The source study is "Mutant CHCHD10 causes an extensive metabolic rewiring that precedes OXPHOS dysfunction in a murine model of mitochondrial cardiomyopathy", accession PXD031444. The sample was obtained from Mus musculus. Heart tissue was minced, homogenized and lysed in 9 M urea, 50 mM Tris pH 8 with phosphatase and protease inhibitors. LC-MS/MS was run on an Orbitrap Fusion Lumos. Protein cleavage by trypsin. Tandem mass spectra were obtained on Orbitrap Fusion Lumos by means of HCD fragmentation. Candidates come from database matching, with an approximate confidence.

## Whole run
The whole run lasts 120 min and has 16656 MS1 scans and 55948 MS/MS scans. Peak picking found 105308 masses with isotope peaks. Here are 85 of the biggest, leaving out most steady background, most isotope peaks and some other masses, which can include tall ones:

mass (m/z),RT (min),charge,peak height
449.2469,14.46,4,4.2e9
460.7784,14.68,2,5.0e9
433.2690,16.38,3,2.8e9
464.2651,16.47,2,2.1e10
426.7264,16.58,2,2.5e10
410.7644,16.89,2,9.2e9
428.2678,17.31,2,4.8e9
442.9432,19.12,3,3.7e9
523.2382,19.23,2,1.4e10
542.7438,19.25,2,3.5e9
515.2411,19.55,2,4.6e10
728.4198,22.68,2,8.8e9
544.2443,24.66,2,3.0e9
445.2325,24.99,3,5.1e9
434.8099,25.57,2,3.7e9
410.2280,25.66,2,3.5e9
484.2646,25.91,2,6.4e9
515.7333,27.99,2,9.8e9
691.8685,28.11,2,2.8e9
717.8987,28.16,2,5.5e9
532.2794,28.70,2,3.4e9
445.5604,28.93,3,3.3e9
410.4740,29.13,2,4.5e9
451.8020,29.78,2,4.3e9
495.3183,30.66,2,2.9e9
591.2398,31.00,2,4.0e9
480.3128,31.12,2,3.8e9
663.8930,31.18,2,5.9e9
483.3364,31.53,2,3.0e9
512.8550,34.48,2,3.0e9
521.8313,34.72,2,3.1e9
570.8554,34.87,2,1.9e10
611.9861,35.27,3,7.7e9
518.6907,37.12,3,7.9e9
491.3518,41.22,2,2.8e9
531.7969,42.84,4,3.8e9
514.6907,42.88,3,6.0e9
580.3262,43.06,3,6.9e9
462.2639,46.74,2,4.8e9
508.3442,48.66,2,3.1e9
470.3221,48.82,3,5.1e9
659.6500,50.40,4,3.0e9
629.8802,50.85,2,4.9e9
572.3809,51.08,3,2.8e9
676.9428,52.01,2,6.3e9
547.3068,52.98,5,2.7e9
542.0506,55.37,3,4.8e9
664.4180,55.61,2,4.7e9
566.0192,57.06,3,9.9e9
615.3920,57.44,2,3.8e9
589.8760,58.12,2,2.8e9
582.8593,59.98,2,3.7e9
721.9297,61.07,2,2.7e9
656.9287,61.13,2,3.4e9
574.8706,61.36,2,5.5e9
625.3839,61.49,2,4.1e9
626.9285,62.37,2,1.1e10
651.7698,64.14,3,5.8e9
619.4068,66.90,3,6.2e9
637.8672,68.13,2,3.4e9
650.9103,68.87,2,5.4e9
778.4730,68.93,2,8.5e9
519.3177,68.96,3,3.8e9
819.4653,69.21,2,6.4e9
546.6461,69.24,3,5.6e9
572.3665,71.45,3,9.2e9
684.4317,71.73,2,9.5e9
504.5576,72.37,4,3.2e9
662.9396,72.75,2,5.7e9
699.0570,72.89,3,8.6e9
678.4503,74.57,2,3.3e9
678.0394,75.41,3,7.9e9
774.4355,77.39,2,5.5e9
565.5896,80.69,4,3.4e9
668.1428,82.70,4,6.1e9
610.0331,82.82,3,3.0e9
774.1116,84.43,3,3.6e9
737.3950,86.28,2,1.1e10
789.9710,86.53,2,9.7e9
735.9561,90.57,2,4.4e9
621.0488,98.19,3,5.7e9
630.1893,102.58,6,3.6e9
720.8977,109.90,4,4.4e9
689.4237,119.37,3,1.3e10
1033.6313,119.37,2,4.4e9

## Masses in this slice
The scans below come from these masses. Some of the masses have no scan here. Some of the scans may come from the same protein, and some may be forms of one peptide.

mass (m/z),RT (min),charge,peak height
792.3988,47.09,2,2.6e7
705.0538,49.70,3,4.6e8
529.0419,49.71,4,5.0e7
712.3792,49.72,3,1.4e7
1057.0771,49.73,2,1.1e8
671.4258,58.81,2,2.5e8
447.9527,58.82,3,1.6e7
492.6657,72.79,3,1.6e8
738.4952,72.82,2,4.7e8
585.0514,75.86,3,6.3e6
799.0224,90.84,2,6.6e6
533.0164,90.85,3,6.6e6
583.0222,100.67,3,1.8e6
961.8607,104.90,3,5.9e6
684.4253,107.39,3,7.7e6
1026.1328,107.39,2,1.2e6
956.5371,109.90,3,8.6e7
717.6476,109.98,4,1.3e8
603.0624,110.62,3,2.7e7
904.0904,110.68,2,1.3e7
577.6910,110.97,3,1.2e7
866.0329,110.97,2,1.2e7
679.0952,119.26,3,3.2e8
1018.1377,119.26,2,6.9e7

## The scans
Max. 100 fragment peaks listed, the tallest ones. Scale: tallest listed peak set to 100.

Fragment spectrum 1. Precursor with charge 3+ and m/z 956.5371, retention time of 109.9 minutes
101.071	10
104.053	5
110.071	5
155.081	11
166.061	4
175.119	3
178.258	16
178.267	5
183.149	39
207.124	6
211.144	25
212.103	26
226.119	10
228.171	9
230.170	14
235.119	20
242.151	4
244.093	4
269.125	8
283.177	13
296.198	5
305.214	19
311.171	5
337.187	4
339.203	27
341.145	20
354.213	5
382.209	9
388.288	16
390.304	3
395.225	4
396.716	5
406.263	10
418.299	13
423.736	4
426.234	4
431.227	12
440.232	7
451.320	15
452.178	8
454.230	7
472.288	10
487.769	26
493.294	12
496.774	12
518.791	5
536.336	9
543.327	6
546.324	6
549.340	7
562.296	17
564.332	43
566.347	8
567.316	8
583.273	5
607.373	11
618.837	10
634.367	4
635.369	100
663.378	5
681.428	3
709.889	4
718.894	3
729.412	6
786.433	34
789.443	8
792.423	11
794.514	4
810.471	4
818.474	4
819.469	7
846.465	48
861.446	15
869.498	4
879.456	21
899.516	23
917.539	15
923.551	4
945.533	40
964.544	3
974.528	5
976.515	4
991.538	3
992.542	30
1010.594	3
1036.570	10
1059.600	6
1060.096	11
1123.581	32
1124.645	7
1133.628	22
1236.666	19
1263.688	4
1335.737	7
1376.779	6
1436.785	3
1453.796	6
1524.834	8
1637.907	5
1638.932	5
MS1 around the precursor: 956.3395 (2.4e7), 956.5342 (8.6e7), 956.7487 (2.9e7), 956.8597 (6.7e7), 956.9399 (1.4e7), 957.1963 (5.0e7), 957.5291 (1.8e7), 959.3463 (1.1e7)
Peak labels: 451.320 [y1 +K(tmtpro)], 566.347 [y2 +D], 729.412 [y3 +Y], 786.433 [y4 +G], 899.516 [y5 +I], 1036.570 [y6 +H], 518.791 [y6++], 1133.628 [y7 +P], 567.316 [y7++], 418.299 [b1 +(tmtpro)-L], 549.340 [b2 +M], 663.378 [b3 +N], 792.423 [b4 +E], 879.456 [b5 +S], 992.542 [b6 +L], 1123.581 [b7 +M], 1236.666 [b8 +L], 1335.737 [b9 +V], 1436.785 [b10 +T], 861.446 [b5-H2O], 974.528 [b6-H2O], 976.515 [b15-NH3++], 390.304 [a1], 964.544 [a6], 104.053 [imm(M)], 110.071 [imm(H)], 305.214 [whole tag]
Proposed peptides: {"(tmtpro)-LMNESLMLVTALNPHIGYDK(tmtpro)": 0.90}
Protein: Fumarate hydratase, mitochondrial (Fh, P97807)

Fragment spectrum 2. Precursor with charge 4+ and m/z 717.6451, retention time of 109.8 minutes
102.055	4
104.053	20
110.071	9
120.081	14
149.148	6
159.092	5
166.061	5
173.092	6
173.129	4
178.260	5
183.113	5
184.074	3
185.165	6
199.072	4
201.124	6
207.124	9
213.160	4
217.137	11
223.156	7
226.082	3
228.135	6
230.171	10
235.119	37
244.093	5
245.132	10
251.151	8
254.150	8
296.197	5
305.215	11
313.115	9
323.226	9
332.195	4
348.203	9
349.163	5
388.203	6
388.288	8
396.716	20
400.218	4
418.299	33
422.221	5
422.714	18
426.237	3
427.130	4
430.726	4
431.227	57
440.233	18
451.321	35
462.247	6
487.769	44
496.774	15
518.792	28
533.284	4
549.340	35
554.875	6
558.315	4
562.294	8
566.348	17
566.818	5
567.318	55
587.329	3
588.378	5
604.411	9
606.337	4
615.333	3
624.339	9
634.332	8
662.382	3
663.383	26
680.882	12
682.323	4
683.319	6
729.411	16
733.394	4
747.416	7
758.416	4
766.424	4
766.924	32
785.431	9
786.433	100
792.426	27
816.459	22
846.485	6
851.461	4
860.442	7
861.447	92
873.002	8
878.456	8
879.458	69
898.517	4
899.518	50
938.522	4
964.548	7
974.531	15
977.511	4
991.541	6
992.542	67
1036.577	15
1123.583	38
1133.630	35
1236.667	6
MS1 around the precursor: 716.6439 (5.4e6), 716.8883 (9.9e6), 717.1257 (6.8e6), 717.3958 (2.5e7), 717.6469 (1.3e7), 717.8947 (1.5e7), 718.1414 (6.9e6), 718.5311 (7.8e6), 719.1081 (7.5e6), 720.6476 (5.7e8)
The same neutral mass as scan 1, in a different charge state and at about the same time. Shared peaks include scan 1's y2, y3, y4, y5, y6, y6++, y7 and y7++.
Peak labels: 451.321 [y1 +K(tmtpro)], 566.348 [y2 +D], 729.411 [y3 +Y], 786.433 [y4 +G], 899.518 [y5 +I], 1036.577 [y6 +H], 518.792 [y6++], 1133.630 [y7 +P], 567.318 [y7++], 624.339 [y8++ +N], 680.882 [y9++ +L], 766.924 [y11++ +TA], 816.459 [y12++ +V], 873.002 [y13++ +L], 938.522 [y14++ +M], 418.299 [b1 +(tmtpro)-L], 549.340 [b2 +M], 663.383 [b3 +N], 792.426 [b4 +E], 879.458 [b5 +S], 992.542 [b6 +L], 1123.583 [b7 +M], 1236.667 [b8 +L], 558.315 [y7-H2O++], 615.333 [y8-H2O++], 758.416 [y11-NH3++], 861.447 [b5-H2O], 974.531 [b6-H2O], 851.461 [a5], 964.548 [a6], 173.092 [int TA], 173.129 [int SL-CO], 183.113 [int SL-H2O], 185.165 [int LV-CO], 201.124 [int SL], 207.124 [int PH-CO], 213.160 [int LV], 217.137 [int LM-CO], 223.156 [int HI-CO], 226.082 [int NE-H2O], 228.135 [int LN], 235.119 [int PH], 244.093 [int NE], 245.132 [int LM], 251.151 [int HI], 348.203 [int PHI], 349.163 [int NPH], 400.218 [int TALN], 462.247 [int LNPH], 683.319 [int PHIGYD], 102.055 [imm(E)], 104.053 [imm(M)], 110.071 [imm(H)], 305.215 [whole tag]
Proposed peptides: {"(tmtpro)-LMNESLMLVTALNPHIGYDK(tmtpro)": 0.99}
Protein: Fumarate hydratase, mitochondrial (Fh, P97807)

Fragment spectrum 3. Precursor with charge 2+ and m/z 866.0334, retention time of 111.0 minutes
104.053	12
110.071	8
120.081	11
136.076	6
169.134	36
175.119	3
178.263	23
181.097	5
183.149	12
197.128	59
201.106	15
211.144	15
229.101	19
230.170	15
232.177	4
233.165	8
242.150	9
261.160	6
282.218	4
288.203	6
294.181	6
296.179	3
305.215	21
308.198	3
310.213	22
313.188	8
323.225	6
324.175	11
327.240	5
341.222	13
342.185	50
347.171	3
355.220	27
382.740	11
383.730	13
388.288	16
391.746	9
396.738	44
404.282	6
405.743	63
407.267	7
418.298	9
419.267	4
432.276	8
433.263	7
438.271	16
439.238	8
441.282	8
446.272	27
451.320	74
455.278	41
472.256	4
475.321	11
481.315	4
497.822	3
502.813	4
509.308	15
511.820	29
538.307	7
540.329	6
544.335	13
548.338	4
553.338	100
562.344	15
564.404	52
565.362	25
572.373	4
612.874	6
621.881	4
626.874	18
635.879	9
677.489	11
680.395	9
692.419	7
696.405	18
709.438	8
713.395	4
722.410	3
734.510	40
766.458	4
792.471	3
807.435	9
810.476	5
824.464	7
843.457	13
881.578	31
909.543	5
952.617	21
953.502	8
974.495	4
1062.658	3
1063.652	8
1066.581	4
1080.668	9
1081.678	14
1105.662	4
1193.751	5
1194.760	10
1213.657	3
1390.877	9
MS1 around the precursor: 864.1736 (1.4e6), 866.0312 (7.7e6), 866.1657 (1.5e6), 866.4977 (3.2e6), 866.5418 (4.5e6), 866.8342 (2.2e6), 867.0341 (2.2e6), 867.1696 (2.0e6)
Peak labels: 451.320 [y1 +K(tmtpro)], 564.404 [y2 +L], 677.489 [y3 +I], 734.510 [y4 +G], 881.578 [y5 +F], 952.617 [y6 +A], 1080.668 [y7 +Q], 1193.751 [y8 +I], 229.101 [b2 +MP], 342.185 [b3 +I], 439.238 [b4 +P], 538.307 [b5 +V], 1063.652 [y7-NH3], 324.175 [b3-H2O], 201.106 [a2], 308.198 [int PIP], 310.213 [int IPV], 313.188 [int IQA], 347.171 [int QAF], 407.267 [int PIPV], 438.271 [int PVIQ], 509.308 [int PVIQA], 104.053 [imm(M)], 120.081 [imm(F)], 305.215 [whole tag]
Proposed peptides: {"MPIPVIQAFGILK(tmtpro)": 0.99}
Protein: Fumarate hydratase, mitochondrial (Fh, P97807)

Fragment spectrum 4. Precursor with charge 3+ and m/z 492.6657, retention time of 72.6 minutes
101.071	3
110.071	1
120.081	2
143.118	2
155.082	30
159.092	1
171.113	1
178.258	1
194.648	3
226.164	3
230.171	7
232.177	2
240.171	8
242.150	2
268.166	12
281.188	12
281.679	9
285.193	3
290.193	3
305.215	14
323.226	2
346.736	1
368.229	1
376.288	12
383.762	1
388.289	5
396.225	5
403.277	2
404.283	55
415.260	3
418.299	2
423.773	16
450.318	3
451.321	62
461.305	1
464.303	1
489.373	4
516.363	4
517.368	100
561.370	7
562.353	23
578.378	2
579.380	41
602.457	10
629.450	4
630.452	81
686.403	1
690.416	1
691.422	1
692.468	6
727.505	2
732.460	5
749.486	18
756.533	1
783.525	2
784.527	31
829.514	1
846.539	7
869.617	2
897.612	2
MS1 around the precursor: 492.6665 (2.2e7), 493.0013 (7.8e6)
Peak labels: 451.321 [y1 +K(tmtpro)], 226.164 [y1++], 579.380 [y2 +Q], 290.193 [y2++], 692.468 [y3 +L], 346.736 [y3++], 749.486 [y4 +G], 846.539 [y5 +P], 423.773 [y5++], 404.283 [b1 +(tmtpro)-V], 517.368 [b2 +L], 630.452 [b3 +L], 727.505 [b4 +P], 784.527 [b5 +G], 897.612 [b6 +L], 561.370 [y2-H2O], 562.353 [y2-NH3], 281.679 [y2-NH3++], 732.460 [y4-NH3], 829.514 [y5-NH3], 415.260 [y5-NH3++], 376.288 [a1], 489.373 [a2], 602.457 [a3], 756.533 [a5], 869.617 [a6], 143.118 [int GL-CO], 155.082 [int PG], 171.113 [int GL], 242.150 [int LQ], 268.166 [int LPG], 396.225 [int PGLQ], 101.071 [imm(Q)], 305.215 [whole tag]
Proposed peptides: {"(tmtpro)-VLLPGLQK(tmtpro)": 0.99}
Protein: Fumarate hydratase, mitochondrial (Fh, P97807)

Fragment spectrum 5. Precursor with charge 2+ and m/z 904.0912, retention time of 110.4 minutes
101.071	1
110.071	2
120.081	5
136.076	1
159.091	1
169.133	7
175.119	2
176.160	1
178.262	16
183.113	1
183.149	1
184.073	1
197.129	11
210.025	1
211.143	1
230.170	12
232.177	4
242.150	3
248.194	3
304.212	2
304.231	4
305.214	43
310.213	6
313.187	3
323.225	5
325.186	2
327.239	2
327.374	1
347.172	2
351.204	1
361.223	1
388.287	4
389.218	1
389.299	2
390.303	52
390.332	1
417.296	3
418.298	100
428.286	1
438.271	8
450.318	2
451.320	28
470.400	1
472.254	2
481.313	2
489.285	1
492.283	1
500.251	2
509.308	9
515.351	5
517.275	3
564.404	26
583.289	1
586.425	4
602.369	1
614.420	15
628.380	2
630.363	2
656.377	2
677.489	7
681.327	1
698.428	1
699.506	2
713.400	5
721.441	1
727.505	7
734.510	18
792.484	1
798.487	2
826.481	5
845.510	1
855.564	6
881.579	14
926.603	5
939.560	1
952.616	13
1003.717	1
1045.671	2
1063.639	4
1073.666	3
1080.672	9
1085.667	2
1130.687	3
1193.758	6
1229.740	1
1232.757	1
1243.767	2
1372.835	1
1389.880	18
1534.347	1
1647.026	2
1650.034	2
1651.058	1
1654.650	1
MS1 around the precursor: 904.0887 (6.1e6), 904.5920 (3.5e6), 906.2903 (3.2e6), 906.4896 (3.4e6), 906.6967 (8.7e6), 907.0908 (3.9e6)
Against scan 3, the neutral mass is about 76.12 Da heavier. Shared peaks include scan 3's y1, y2, y3, y4, y5, y6, y7 and y8. Shifted by that mass: scan 3's b3 to 418.298 (b1 here), b4 to 515.351 (b2 here), b5 to 614.420 (b3 here).
Peak labels: 451.320 [y1 +K(tmtpro)], 564.404 [y2 +L], 677.489 [y3 +I], 734.510 [y4 +G], 881.579 [y5 +F], 952.616 [y6 +A], 1080.672 [y7 +Q], 1193.758 [y8 +I], 1389.880 [y10 +PV], 418.298 [b1 +(tmtpro)-I], 515.351 [b2 +P], 614.420 [b3 +V], 727.505 [b4 +I], 855.564 [b5 +Q], 926.603 [b6 +A], 1073.666 [b7 +F], 1130.687 [b8 +G], 1243.767 [b9 +I], 1063.639 [y7-NH3], 390.303 [a1], 586.425 [a3], 699.506 [a4], 1045.671 [a7], 169.133 [int PV-CO], 197.129 [int PV], 242.150 [int IQ], 310.213 [int PVI], 313.187 [int IQA], 347.172 [int QAF], 389.218 [int AFGI], 438.271 [int PVIQ], 509.308 [int PVIQA], 656.377 [int PVIQAF], 101.071 [imm(Q)], 120.081 [imm(F)], 305.214 [whole tag]
Proposed peptides: {"(tmtpro)-IPVIQAFGILK(tmtpro)": 0.99}
Protein: Fumarate hydratase, mitochondrial (Fh, P97807)

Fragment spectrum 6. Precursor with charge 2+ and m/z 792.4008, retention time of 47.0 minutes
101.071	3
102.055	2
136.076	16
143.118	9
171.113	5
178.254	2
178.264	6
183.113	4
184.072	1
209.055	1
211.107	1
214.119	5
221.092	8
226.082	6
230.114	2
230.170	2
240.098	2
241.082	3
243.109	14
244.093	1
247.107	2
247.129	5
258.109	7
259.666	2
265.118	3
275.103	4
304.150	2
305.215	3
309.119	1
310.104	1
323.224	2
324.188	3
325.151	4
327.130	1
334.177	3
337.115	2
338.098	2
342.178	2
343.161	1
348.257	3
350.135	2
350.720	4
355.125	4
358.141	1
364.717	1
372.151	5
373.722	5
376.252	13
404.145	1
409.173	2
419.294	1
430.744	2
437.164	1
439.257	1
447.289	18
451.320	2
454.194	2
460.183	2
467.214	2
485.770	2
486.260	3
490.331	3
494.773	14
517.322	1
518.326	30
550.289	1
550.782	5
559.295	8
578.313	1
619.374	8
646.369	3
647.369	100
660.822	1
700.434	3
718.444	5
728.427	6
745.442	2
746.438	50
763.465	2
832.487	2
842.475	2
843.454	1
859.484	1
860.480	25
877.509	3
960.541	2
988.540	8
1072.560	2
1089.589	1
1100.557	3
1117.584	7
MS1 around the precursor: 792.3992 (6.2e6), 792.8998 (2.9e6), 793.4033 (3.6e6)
Peak labels: 247.129 [y2 +LD], 304.150 [y3 +G], 467.214 [y4 +Y], 376.252 [b1 +(tmtpro)-A], 447.289 [b2 +A], 518.326 [b3 +A], 647.369 [b4 +E], 746.438 [b5 +V], 860.480 [b6 +N], 988.540 [b7 +Q], 1117.584 [b8 +E], 728.427 [b5-H2O], 842.475 [b6-H2O], 843.454 [b6-NH3], 1100.557 [b8-NH3], 348.257 [a1], 419.294 [a2], 490.331 [a3], 619.374 [a4], 718.444 [a5], 832.487 [a6], 960.541 [a7], 1089.589 [a8], 143.118 [int GL-CO], 171.113 [int GL], 214.119 [int VN], 221.092 [int YG], 230.114 [int QE-CO], 240.098 [int QE-H2O], 243.109 [int NQ], 258.109 [int QE], 325.151 [int EVN-H2O], 334.177 [int YGL], 342.178 [int VNQ], 343.161 [int EVN], 350.135 [int EYG], 372.151 [int NQE], 101.071 [imm(Q)], 102.055 [imm(E)], 136.076 [imm(Y)], 305.215 [whole tag]
Proposed peptides: {"(tmtpro)-AAAEVNQEYGLD": 0.99}
Protein: Fumarate hydratase, mitochondrial (Fh, P97807)

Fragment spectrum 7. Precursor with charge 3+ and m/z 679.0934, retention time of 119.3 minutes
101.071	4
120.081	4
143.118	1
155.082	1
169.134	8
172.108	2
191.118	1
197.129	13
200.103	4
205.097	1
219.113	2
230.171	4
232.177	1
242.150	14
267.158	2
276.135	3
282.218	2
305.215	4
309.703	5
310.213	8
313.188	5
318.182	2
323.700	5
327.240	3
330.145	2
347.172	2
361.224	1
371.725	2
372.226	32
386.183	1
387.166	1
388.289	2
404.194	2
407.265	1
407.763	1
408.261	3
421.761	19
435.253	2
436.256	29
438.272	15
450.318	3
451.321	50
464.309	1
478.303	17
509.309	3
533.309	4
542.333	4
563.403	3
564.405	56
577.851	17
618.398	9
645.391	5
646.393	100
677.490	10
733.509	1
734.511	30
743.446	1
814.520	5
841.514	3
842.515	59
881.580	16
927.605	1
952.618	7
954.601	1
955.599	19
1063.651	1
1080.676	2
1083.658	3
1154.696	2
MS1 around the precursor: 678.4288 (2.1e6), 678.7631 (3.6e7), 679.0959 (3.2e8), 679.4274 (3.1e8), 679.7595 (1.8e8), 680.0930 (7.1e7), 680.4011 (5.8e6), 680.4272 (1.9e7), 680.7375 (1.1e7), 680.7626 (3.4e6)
Compared with scan 3, this peptide measures about 304.21 Da heavier. The peaks in common include that scan's y1, y2, y3, y4, y5, y6 and y7. Shifted by that mass: that scan's b2 to 533.309, b3 to 646.393, b4 to 743.446, b5 to 842.515.
Peak labels: 451.321 [y1 +K(tmtpro)], 564.405 [y2 +L], 677.490 [y3 +I], 734.511 [y4 +G], 881.580 [y5 +F], 952.618 [y6 +A], 1080.676 [y7 +Q], 436.256 [b1 +(tmtpro)-M], 533.309 [b2 +P], 646.393 [b3 +I], 743.446 [b4 +P], 842.515 [b5 +V], 955.599 [b6 +I], 1083.658 [b7 +Q], 1154.696 [b8 +A], 1063.651 [y7-NH3], 408.261 [a1], 618.398 [a3], 814.520 [a5], 927.605 [a6], 169.134 [int PV-CO], 172.108 [int QA-CO], 191.118 [int AF-CO], 197.129 [int PV], 200.103 [int QA], 205.097 [int FG], 219.113 [int AF], 242.150 [int IQ], 276.135 [int AFG], 310.213 [int IPV], 313.188 [int IQA], 318.182 [int FGI], 347.172 [int QAF], 404.194 [int QAFG], 407.265 [int PIPV], 438.272 [int PVIQ], 509.309 [int PVIQA], 101.071 [imm(Q)], 120.081 [imm(F)], 305.215 [whole tag]
Proposed peptides: {"(tmtpro)-MPIPVIQAFGILK(tmtpro)": 0.99}
Protein: Fumarate hydratase, mitochondrial (Fh, P97807)

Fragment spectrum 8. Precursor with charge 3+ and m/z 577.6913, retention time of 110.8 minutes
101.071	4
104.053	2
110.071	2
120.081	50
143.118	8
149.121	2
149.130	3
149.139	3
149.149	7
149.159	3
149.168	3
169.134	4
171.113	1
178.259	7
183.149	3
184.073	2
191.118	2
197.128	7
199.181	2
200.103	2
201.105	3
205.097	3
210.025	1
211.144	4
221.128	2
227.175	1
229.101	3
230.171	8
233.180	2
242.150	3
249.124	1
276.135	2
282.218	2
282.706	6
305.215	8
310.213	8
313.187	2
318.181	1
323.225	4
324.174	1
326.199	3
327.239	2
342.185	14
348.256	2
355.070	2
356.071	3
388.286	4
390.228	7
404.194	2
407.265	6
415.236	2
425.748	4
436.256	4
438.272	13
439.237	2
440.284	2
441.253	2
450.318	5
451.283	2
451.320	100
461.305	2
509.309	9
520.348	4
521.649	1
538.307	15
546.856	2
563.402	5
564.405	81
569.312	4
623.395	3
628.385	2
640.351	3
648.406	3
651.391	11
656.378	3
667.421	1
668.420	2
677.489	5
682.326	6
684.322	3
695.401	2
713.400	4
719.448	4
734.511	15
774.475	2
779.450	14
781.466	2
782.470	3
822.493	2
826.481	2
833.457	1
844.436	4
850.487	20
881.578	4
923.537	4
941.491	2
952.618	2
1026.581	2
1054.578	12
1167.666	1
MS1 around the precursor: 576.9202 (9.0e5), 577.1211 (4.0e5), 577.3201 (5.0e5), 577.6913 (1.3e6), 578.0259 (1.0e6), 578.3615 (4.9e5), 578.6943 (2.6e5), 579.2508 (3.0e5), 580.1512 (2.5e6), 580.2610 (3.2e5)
The same neutral mass as scan 3, at another charge and at about the same time. The peaks in common include that scan's b4, b5, y1, y2, y3, y4, y5 and y6.
Peak labels: 451.320 [y1 +K(tmtpro)], 564.405 [y2 +L], 282.706 [y2++], 677.489 [y3 +I], 734.511 [y4 +G], 881.578 [y5 +F], 952.618 [y6 +A], 229.101 [b2 +MP], 342.185 [b3 +I], 439.237 [b4 +P], 538.307 [b5 +V], 651.391 [b6 +I], 779.450 [b7 +Q], 850.487 [b8 +A], 1054.578 [b10 +FG], 1167.666 [b11 +I], 324.174 [b3-H2O], 833.457 [b8-NH3], 201.105 [a2], 623.395 [a6], 822.493 [a8], 1026.581 [a10], 143.118 [int GI-CO], 169.134 [int PV-CO], 171.113 [int GI], 183.149 [int PI-CO], 197.128 [int PV], 199.181 [int IL-CO], 200.103 [int QA], 205.097 [int FG], 211.144 [int PI], 227.175 [int IL], 242.150 [int IQ], 276.135 [int AFG], 310.213 [int IPV], 313.187 [int IQA], 318.181 [int FGI], 404.194 [int QAFG], 407.265 [int PIPV], 438.272 [int PVIQ], 509.309 [int PVIQA], 520.348 [int PIPVI], 648.406 [int PIPVIQ], 656.378 [int PVIQAF], 101.071 [imm(Q)], 104.053 [imm(M)], 120.081 [imm(F)], 305.215 [whole tag]
Proposed peptides: {"MPIPVIQAFGILK(tmtpro)": 0.98}
Protein: Fumarate hydratase, mitochondrial (Fh, P97807)

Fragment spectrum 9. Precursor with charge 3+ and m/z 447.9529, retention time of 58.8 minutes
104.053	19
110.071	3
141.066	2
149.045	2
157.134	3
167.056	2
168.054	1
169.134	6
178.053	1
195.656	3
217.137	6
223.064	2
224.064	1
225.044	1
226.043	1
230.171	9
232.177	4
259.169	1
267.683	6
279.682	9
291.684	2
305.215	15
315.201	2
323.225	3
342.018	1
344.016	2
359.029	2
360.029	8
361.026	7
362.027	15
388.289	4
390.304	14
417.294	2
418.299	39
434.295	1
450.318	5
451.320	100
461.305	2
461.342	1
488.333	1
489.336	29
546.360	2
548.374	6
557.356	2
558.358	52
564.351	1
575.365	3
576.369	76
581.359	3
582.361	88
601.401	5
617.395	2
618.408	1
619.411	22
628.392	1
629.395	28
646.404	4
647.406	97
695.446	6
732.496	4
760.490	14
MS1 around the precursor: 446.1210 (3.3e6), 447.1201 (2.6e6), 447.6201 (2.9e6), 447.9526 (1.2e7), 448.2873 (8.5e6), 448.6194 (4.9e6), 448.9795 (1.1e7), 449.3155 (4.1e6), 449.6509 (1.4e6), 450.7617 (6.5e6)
Peak labels: 451.320 [y1 +K(tmtpro)], 582.361 [y2 +M], 291.684 [y2++], 695.446 [y3 +I], 418.299 [b1 +(tmtpro)-I], 489.336 [b2 +A], 576.369 [b3 +S], 647.406 [b4 +A], 760.490 [b5 +I], 434.295 [y1-NH3], 564.351 [y2-H2O], 558.358 [b3-H2O], 629.395 [b4-H2O], 390.304 [a1], 461.342 [a2], 548.374 [a3], 619.411 [a4], 732.496 [a5], 104.053 [imm(M)], 305.215 [whole tag]
Proposed peptides: {"(tmtpro)-IASAIMK(tmtpro)": 0.99}
Protein: Fumarate hydratase, mitochondrial (Fh, P97807)

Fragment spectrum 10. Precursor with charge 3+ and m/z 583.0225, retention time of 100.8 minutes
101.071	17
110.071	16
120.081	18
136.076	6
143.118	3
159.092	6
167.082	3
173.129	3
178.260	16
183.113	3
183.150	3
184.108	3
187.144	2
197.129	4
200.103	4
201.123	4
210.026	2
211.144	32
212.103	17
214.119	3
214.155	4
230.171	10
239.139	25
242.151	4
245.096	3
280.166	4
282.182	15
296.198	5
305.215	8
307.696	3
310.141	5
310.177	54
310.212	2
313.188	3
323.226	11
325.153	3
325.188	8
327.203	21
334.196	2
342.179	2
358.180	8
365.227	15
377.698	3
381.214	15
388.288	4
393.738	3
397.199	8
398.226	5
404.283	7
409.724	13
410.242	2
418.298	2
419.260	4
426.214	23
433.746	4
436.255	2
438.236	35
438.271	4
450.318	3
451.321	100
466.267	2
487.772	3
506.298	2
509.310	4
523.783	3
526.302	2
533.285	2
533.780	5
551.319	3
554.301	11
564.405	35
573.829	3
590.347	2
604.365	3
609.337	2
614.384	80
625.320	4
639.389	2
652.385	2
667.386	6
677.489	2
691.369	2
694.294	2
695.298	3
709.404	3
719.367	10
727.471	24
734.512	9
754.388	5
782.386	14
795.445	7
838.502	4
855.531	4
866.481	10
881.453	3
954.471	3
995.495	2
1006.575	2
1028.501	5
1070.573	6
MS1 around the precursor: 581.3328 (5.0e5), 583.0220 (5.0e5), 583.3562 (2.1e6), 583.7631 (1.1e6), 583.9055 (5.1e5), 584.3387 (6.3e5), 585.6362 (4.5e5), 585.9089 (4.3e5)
Compared with scan 3, the neutral mass is about 15.99 Da heavier. Shared peaks include that scan's y1, y2, y3 and y4. Shifted by that mass: that scan's b2 to 245.096, b3 to 358.180, b5 to 554.301.
Peak labels: 451.321 [y1 +K(tmtpro)], 564.405 [y2 +L], 677.489 [y3 +I], 734.512 [y4 +G], 245.096 [b2 +M(ox)P], 358.180 [b3 +I], 554.301 [b5 +PV], 667.386 [b6 +I], 795.445 [b7 +Q], 866.481 [b8 +A], 1070.573 [b10 +FG], 1006.575 [b10-CH4SO], 639.389 [a6], 310.212 [int IPV], 313.188 [int IQA], 438.271 [int PVIQ], 509.310 [int PVIQA], 101.071 [imm(Q)], 120.081 [imm(F)], 305.215 [whole tag]
Proposed peptides: {"M(ox)PIPVIQAFGILK(tmtpro)": 0.80, "MP(ox)IPVIQAFGILK(tmtpro)": 0.20}
Positional isomers that this scan does not fully resolve.
Protein: Fumarate hydratase, mitochondrial (Fh, P97807)

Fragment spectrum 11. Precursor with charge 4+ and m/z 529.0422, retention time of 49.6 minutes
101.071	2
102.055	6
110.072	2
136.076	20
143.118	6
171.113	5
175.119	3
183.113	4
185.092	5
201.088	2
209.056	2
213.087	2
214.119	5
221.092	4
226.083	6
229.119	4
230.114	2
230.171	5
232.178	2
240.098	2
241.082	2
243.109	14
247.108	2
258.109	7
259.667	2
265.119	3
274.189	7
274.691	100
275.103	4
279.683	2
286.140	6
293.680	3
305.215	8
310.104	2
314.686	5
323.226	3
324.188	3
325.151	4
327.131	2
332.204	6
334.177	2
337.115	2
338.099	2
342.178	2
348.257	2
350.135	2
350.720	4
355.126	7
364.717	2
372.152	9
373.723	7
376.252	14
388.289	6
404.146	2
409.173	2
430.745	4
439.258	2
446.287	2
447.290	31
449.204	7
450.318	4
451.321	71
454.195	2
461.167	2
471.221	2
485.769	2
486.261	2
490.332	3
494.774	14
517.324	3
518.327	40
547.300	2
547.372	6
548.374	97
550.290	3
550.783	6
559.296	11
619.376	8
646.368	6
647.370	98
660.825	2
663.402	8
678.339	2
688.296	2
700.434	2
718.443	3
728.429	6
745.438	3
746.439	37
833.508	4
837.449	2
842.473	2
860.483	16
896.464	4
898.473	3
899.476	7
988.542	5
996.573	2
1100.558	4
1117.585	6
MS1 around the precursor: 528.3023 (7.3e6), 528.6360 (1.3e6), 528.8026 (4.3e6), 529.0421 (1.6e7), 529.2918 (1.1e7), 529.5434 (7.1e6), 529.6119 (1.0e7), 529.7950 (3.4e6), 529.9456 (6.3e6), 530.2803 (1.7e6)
Against scan 6, this peptide measures about 529.35 Da heavier. The peaks in common include that scan's b1, b2, b3, b4, b5, b6, b7 and b8. Shifted by that mass: that scan's y3 to 833.508 (y5 here), y4 to 996.573 (y6 here).
Peak labels: 451.321 [y1 +K(tmtpro)], 548.374 [y2 +P], 274.691 [y2++], 663.402 [y3 +D], 332.204 [y3++], 833.508 [y5 +GL], 996.573 [y6 +Y], 376.252 [b1 +(tmtpro)-A], 447.290 [b2 +A], 518.327 [b3 +A], 647.370 [b4 +E], 746.439 [b5 +V], 860.483 [b6 +N], 988.542 [b7 +Q], 1117.585 [b8 +E], 728.429 [b5-H2O], 842.473 [b6-H2O], 1100.558 [b8-NH3], 348.257 [a1], 490.332 [a3], 619.376 [a4], 718.443 [a5], 143.118 [int GL-CO], 171.113 [int GL], 185.092 [int DP-CO], 201.088 [int AE], 213.087 [int DP], 214.119 [int VN], 221.092 [int YG], 229.119 [int EV], 230.114 [int QE-CO], 240.098 [int QE-H2O], 243.109 [int NQ], 258.109 [int QE], 286.140 [int GLD], 334.177 [int YGL], 342.178 [int VNQ], 350.135 [int EYG], 372.152 [int NQE], 449.204 [int YGLD], 471.221 [int EVNQ], 101.071 [imm(Q)], 102.055 [imm(E)], 136.076 [imm(Y)], 305.215 [whole tag]
Proposed peptides: {"(tmtpro)-AAAEVNQEYGLDPK(tmtpro)": 0.99}
Protein: Fumarate hydratase, mitochondrial (Fh, P97807)

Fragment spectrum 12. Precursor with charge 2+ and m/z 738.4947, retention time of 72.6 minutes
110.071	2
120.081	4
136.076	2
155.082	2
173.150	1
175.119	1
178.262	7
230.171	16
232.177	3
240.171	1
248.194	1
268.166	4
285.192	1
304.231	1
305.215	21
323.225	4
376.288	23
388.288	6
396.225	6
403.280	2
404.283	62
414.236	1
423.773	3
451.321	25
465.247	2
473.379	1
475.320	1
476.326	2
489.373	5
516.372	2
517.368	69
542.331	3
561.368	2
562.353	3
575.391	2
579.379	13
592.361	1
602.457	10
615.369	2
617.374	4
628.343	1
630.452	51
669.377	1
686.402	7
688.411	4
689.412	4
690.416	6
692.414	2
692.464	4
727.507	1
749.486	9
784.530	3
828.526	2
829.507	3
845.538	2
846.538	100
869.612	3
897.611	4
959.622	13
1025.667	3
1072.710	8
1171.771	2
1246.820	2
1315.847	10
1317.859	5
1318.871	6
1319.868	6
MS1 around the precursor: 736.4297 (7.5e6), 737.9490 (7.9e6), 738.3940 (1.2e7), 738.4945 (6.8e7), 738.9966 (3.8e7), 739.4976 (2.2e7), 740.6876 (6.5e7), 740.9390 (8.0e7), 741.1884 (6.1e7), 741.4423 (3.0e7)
The same neutral mass as scan 4, at another charge and at about the same time. Recurring here: scan 4's b5, b6, y1, y2, y3, y4, y5 and y5++.
Peak labels: 451.321 [y1 +K(tmtpro)], 579.379 [y2 +Q], 692.464 [y3 +L], 749.486 [y4 +G], 846.538 [y5 +P], 423.773 [y5++], 959.622 [y6 +L], 1072.710 [y7 +L], 404.283 [b1 +(tmtpro)-V], 517.368 [b2 +L], 630.452 [b3 +L], 727.507 [b4 +P], 784.530 [b5 +G], 897.611 [b6 +L], 1025.667 [b7 +Q], 561.368 [y2-H2O], 562.353 [y2-NH3], 829.507 [y5-NH3], 376.288 [a1], 489.373 [a2], 602.457 [a3], 869.612 [a6], 155.082 [int PG], 268.166 [int LPG], 396.225 [int PGLQ], 305.215 [whole tag]
Proposed peptides: {"(tmtpro)-VLLPGLQK(tmtpro)": 0.99}
Protein: Fumarate hydratase, mitochondrial (Fh, P97807)

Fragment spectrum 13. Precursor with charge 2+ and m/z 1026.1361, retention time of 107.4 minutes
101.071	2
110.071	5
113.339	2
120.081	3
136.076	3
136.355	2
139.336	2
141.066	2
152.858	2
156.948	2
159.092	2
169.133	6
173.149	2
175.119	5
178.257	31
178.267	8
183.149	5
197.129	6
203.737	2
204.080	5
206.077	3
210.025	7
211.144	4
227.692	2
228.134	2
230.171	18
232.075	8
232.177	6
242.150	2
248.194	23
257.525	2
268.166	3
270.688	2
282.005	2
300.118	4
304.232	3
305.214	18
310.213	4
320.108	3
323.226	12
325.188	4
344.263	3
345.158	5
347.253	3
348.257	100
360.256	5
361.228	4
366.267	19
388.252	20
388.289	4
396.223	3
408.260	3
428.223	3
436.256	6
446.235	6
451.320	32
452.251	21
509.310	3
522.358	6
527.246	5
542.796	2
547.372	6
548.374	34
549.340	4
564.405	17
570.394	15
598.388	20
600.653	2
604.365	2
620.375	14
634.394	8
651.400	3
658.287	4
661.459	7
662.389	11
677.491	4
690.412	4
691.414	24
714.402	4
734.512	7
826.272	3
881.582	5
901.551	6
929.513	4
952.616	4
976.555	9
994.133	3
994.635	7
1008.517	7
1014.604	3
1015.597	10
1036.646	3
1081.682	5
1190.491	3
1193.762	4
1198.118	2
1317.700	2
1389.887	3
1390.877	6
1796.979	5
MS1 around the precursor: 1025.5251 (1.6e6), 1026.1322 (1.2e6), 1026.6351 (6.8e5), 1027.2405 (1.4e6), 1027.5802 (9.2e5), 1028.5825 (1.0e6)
Against scan 7, this peptide measures about 16.00 Da heavier. Recurring here: that scan's y1, y2, y3, y4, y5 and y6. Shifted by that mass: scan 7's b1 to 452.251, b3 to 662.389.
Peak labels: 451.320 [y1 +K(tmtpro)], 564.405 [y2 +L], 677.491 [y3 +I], 734.512 [y4 +G], 881.582 [y5 +F], 952.616 [y6 +A], 1193.762 [y8 +IQ], 1389.887 [y10 +PV], 452.251 [b1 +(tmtpro)-M(ox)], 662.389 [b3 +PI], 598.388 [b3-CH4SO], 634.394 [a3], 994.133 [p-CH4SO++], 101.071 [imm(Q)], 120.081 [imm(F)], 305.214 [whole tag]
Proposed peptides: {"(tmtpro)-M(ox)PIPVIQAFGILK(tmtpro)": 0.99}
Protein: Fumarate hydratase, mitochondrial (Fh, P97807)
Another precursor seems to contribute: (tmtpro)-MLAAPINPSDINMIQGNYGLLPK(tmtpro) [z=3] - 548.374 [y2], 549.340 [b2], 620.375 [b3], 661.459 [y3], 691.414 [b4], 901.551 [b6], 994.635 [y6], 1015.597 [b7]

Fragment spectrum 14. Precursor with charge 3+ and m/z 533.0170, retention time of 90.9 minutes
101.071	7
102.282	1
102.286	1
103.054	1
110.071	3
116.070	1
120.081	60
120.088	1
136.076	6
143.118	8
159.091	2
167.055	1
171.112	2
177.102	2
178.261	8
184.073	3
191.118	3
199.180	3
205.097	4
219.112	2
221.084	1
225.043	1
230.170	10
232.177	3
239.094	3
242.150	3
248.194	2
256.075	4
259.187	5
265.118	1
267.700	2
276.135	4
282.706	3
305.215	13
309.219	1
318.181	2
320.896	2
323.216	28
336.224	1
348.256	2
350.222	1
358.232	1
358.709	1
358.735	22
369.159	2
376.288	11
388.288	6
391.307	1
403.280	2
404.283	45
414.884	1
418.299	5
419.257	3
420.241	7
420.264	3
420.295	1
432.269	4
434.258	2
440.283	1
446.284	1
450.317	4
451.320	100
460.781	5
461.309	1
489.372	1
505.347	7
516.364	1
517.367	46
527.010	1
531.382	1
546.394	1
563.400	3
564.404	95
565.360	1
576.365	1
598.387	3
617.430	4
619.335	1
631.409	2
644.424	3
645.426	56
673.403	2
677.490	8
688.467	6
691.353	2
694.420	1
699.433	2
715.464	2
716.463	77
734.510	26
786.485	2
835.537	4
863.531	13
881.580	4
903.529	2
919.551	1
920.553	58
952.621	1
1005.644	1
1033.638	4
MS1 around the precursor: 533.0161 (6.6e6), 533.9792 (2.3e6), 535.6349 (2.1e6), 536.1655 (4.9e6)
Compared with scan 8, this peptide measures about 134.02 Da lighter. Shared peaks include scan 8's y1, y2, y2++, y3, y4, y5 and y6. Moved by the same mass: scan 8's b5 to 404.283 (b1 here), b6 to 517.367 (b2 here), b7 to 645.426 (b3 here), b8 to 716.463 (b4 here), b10 to 920.553 (b6 here).
Peak labels: 451.320 [y1 +K(tmtpro)], 564.404 [y2 +L], 282.706 [y2++], 677.490 [y3 +I], 734.510 [y4 +G], 881.580 [y5 +F], 952.621 [y6 +A], 404.283 [b1 +(tmtpro)-V], 517.367 [b2 +I], 645.426 [b3 +Q], 716.463 [b4 +A], 863.531 [b5 +F], 920.553 [b6 +G], 1033.638 [b7 +I], 546.394 [y2-H2O], 699.433 [b4-NH3], 903.529 [b6-NH3], 376.288 [a1], 489.372 [a2], 617.430 [a3], 688.467 [a4], 835.537 [a5], 1005.644 [a7], 527.010 [p-H2O+++], 143.118 [int GI-CO], 171.112 [int GI], 177.102 [int FG-CO], 191.118 [int AF-CO], 205.097 [int FG], 219.112 [int AF], 242.150 [int IQ], 276.135 [int AFG], 318.181 [int FGI], 101.071 [imm(Q)], 120.081 [imm(F)], 305.215 [whole tag]
Proposed peptides: {"(tmtpro)-VIQAFGILK(tmtpro)": 0.99}
Protein: Fumarate hydratase, mitochondrial (Fh, P97807)

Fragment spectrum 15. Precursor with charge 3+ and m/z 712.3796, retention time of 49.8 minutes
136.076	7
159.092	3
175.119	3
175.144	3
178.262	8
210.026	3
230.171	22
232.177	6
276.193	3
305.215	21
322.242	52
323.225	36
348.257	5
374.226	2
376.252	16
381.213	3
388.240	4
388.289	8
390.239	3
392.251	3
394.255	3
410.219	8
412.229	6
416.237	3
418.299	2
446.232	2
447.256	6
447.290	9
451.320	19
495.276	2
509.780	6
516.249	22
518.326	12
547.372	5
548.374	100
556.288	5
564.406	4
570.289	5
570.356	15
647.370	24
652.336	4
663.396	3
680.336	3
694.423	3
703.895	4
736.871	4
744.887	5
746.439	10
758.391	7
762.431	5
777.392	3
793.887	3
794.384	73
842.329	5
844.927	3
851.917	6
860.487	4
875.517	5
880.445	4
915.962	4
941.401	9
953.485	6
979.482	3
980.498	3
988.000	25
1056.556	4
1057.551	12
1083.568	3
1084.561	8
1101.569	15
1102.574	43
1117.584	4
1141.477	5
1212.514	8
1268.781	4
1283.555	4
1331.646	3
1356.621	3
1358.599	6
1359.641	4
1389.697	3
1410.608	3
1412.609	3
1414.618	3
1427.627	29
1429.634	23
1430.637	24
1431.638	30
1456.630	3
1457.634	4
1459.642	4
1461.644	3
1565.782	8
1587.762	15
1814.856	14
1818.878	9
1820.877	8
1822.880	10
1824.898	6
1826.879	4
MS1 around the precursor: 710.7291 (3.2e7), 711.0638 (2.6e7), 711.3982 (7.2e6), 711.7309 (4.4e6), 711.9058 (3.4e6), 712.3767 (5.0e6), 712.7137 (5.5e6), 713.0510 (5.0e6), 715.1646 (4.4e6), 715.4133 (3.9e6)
Peak labels: no assignments
Proposed peptides: no reliable match

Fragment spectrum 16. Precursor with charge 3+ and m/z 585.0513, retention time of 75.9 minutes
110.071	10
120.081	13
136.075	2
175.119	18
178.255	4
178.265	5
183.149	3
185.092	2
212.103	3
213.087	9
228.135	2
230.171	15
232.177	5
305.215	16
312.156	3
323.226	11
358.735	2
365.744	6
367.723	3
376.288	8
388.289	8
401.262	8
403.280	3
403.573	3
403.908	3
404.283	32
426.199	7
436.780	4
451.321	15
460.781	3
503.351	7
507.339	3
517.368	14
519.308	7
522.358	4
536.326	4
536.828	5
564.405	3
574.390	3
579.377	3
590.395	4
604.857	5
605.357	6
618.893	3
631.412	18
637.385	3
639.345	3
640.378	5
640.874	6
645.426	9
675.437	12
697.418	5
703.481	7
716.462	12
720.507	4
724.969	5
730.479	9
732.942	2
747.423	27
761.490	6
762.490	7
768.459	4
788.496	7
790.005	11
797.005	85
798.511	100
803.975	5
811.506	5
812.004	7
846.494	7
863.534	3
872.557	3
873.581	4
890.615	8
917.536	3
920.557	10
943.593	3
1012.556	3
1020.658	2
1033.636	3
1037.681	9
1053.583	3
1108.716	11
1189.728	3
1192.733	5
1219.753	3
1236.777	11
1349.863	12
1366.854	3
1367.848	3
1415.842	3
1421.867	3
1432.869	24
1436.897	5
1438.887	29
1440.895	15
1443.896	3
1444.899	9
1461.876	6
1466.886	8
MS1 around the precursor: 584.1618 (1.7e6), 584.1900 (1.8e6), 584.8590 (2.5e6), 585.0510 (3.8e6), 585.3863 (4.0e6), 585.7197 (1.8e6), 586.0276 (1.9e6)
Compared with scan 14, the neutral mass is about 156.10 Da heavier. Shared peaks include that scan's b1, b2, b3, b4, b5, b6 and b7. Shifted by that mass: that scan's y2 to 720.507 (y3 here), y4 to 890.615 (y5 here), y5 to 1037.681 (y6 here), y6 to 1108.716 (y7 here).
Peak labels: 175.119 [y1 +R], 720.507 [y3 +LK(tmtpro)], 890.615 [y5 +GI], 1037.681 [y6 +F], 1108.716 [y7 +A], 1236.777 [y8 +Q], 618.893 [y8++], 1349.863 [y9 +I], 675.437 [y9++], 404.283 [b1 +(tmtpro)-V], 517.368 [b2 +I], 645.426 [b3 +Q], 716.462 [b4 +A], 863.534 [b5 +F], 920.557 [b6 +G], 1033.636 [b7 +I], 590.395 [y2-NH3], 703.481 [y3-NH3], 873.581 [y5-NH3], 1020.658 [y6-NH3], 1219.753 [y8-NH3], 376.288 [a1], 579.377 [p-NH3+++], 120.081 [imm(F)], 305.215 [whole tag]
Proposed peptides: {"(tmtpro)-VIQAFGILK(tmtpro)R": 0.99}
Protein: Fumarate hydratase, mitochondrial (Fh, P97807)

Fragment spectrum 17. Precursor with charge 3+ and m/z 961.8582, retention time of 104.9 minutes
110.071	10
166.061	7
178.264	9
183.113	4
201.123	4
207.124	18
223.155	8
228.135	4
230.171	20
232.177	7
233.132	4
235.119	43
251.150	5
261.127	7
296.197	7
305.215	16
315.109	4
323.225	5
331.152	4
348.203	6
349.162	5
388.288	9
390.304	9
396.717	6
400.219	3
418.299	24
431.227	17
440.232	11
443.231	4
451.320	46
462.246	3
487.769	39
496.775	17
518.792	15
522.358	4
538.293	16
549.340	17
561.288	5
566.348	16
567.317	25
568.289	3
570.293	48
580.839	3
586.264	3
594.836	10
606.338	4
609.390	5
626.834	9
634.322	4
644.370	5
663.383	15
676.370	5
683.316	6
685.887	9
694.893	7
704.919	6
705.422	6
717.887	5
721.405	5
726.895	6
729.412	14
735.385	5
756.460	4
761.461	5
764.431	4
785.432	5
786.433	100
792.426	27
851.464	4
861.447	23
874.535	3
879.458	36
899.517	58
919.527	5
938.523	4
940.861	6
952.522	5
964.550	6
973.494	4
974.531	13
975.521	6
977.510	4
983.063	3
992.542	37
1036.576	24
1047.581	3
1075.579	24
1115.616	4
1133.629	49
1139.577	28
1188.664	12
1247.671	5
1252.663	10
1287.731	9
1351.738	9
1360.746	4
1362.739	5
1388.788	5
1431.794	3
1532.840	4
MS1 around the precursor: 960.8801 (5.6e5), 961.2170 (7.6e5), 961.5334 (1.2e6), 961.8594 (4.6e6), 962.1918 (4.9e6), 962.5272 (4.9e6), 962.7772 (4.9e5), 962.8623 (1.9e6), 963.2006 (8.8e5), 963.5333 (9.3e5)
Compared with scan 1, this peptide measures about 15.96 Da heavier. Shared peaks include scan 1's y2, y3, y4, y5, y6, y6++, y7 and y7++.
Peak labels: 451.320 [y1 +K(tmtpro)], 566.348 [y2 +D], 729.412 [y3 +Y], 786.433 [y4 +G], 899.517 [y5 +I], 1036.576 [y6 +H], 518.792 [y6++], 1133.629 [y7 +P], 567.317 [y7++], 1247.671 [y8 +N], 1360.746 [y9 +L], 1431.794 [y10 +A], 1532.840 [y11 +T], 418.299 [b1 +(tmtpro)-L], 549.340 [b2 +M], 663.383 [b3 +N], 792.426 [b4 +E], 879.458 [b5 +S], 992.542 [b6 +L], 1139.577 [b7 +M(ox)], 1252.663 [b8 +L], 1351.738 [b9 +V], 1115.616 [y7-H2O], 861.447 [b5-H2O], 974.531 [b6-H2O], 975.521 [b6-NH3], 1075.579 [b7-CH4SO], 1188.664 [b8-CH4SO], 1287.731 [b9-CH4SO], 1388.788 [b10-CH4SO], 390.304 [a1], 764.431 [a4], 851.464 [a5], 964.550 [a6], 183.113 [int SL-H2O], 201.123 [int SL], 207.124 [int PH-CO], 223.155 [int HI-CO], 228.135 [int LN], 233.132 [int LM(ox)-CO], 235.119 [int PH], 251.150 [int HI], 261.127 [int LM(ox)], 348.203 [int PHI], 349.162 [int NPH], 400.219 [int TALN], 462.246 [int LNPH], 568.289 [int PHIGY], 683.316 [int PHIGYD], 110.071 [imm(H)], 305.215 [whole tag]
Proposed peptides: {"(tmtpro)-LMNESLM(ox)LVTALNPHIGYDK(tmtpro)": 0.99}
Protein: Fumarate hydratase, mitochondrial (Fh, P97807)

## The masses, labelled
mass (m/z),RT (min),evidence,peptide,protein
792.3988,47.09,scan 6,(tmtpro)-AAAEVNQEYGLD,Fh
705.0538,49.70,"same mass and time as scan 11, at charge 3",(tmtpro)-AAAEVNQEYGLDPK(tmtpro),Fh
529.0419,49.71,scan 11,(tmtpro)-AAAEVNQEYGLDPK(tmtpro),Fh
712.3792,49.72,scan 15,unknown,-
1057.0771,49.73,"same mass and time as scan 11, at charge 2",(tmtpro)-AAAEVNQEYGLDPK(tmtpro),Fh
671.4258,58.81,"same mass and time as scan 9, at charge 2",(tmtpro)-IASAIMK(tmtpro),Fh
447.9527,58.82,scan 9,(tmtpro)-IASAIMK(tmtpro),Fh
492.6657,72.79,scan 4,(tmtpro)-VLLPGLQK(tmtpro),Fh
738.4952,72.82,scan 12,(tmtpro)-VLLPGLQK(tmtpro),Fh
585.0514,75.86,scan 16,(tmtpro)-VIQAFGILK(tmtpro)R,Fh
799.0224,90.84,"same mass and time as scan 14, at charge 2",(tmtpro)-VIQAFGILK(tmtpro),Fh
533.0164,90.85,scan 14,(tmtpro)-VIQAFGILK(tmtpro),Fh
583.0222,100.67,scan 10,M(ox)PIPVIQAFGILK(tmtpro) (site uncertain),Fh
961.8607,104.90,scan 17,(tmtpro)-LMNESLM(ox)LVTALNPHIGYDK(tmtpro),Fh
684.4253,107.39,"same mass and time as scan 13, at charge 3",(tmtpro)-M(ox)PIPVIQAFGILK(tmtpro),Fh
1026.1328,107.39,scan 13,(tmtpro)-M(ox)PIPVIQAFGILK(tmtpro),Fh
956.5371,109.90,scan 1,(tmtpro)-LMNESLMLVTALNPHIGYDK(tmtpro),Fh
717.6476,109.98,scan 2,(tmtpro)-LMNESLMLVTALNPHIGYDK(tmtpro),Fh
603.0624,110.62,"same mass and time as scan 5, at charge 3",(tmtpro)-IPVIQAFGILK(tmtpro),Fh
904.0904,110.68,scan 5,(tmtpro)-IPVIQAFGILK(tmtpro),Fh
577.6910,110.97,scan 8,MPIPVIQAFGILK(tmtpro),Fh
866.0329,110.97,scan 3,MPIPVIQAFGILK(tmtpro),Fh
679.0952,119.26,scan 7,(tmtpro)-MPIPVIQAFGILK(tmtpro),Fh
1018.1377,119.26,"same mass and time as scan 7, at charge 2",(tmtpro)-MPIPVIQAFGILK(tmtpro),Fh

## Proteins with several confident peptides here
- Scans 1, 2, 3, 4, 5, 6, 7, 8, 9, 10, 11, 12, 13, 14, 16 and 17: 9 peptides of Fumarate hydratase, mitochondrial (Fh, P97807). These scans cover residues 85-119, 203-210 and 445-464 of its 507 residues.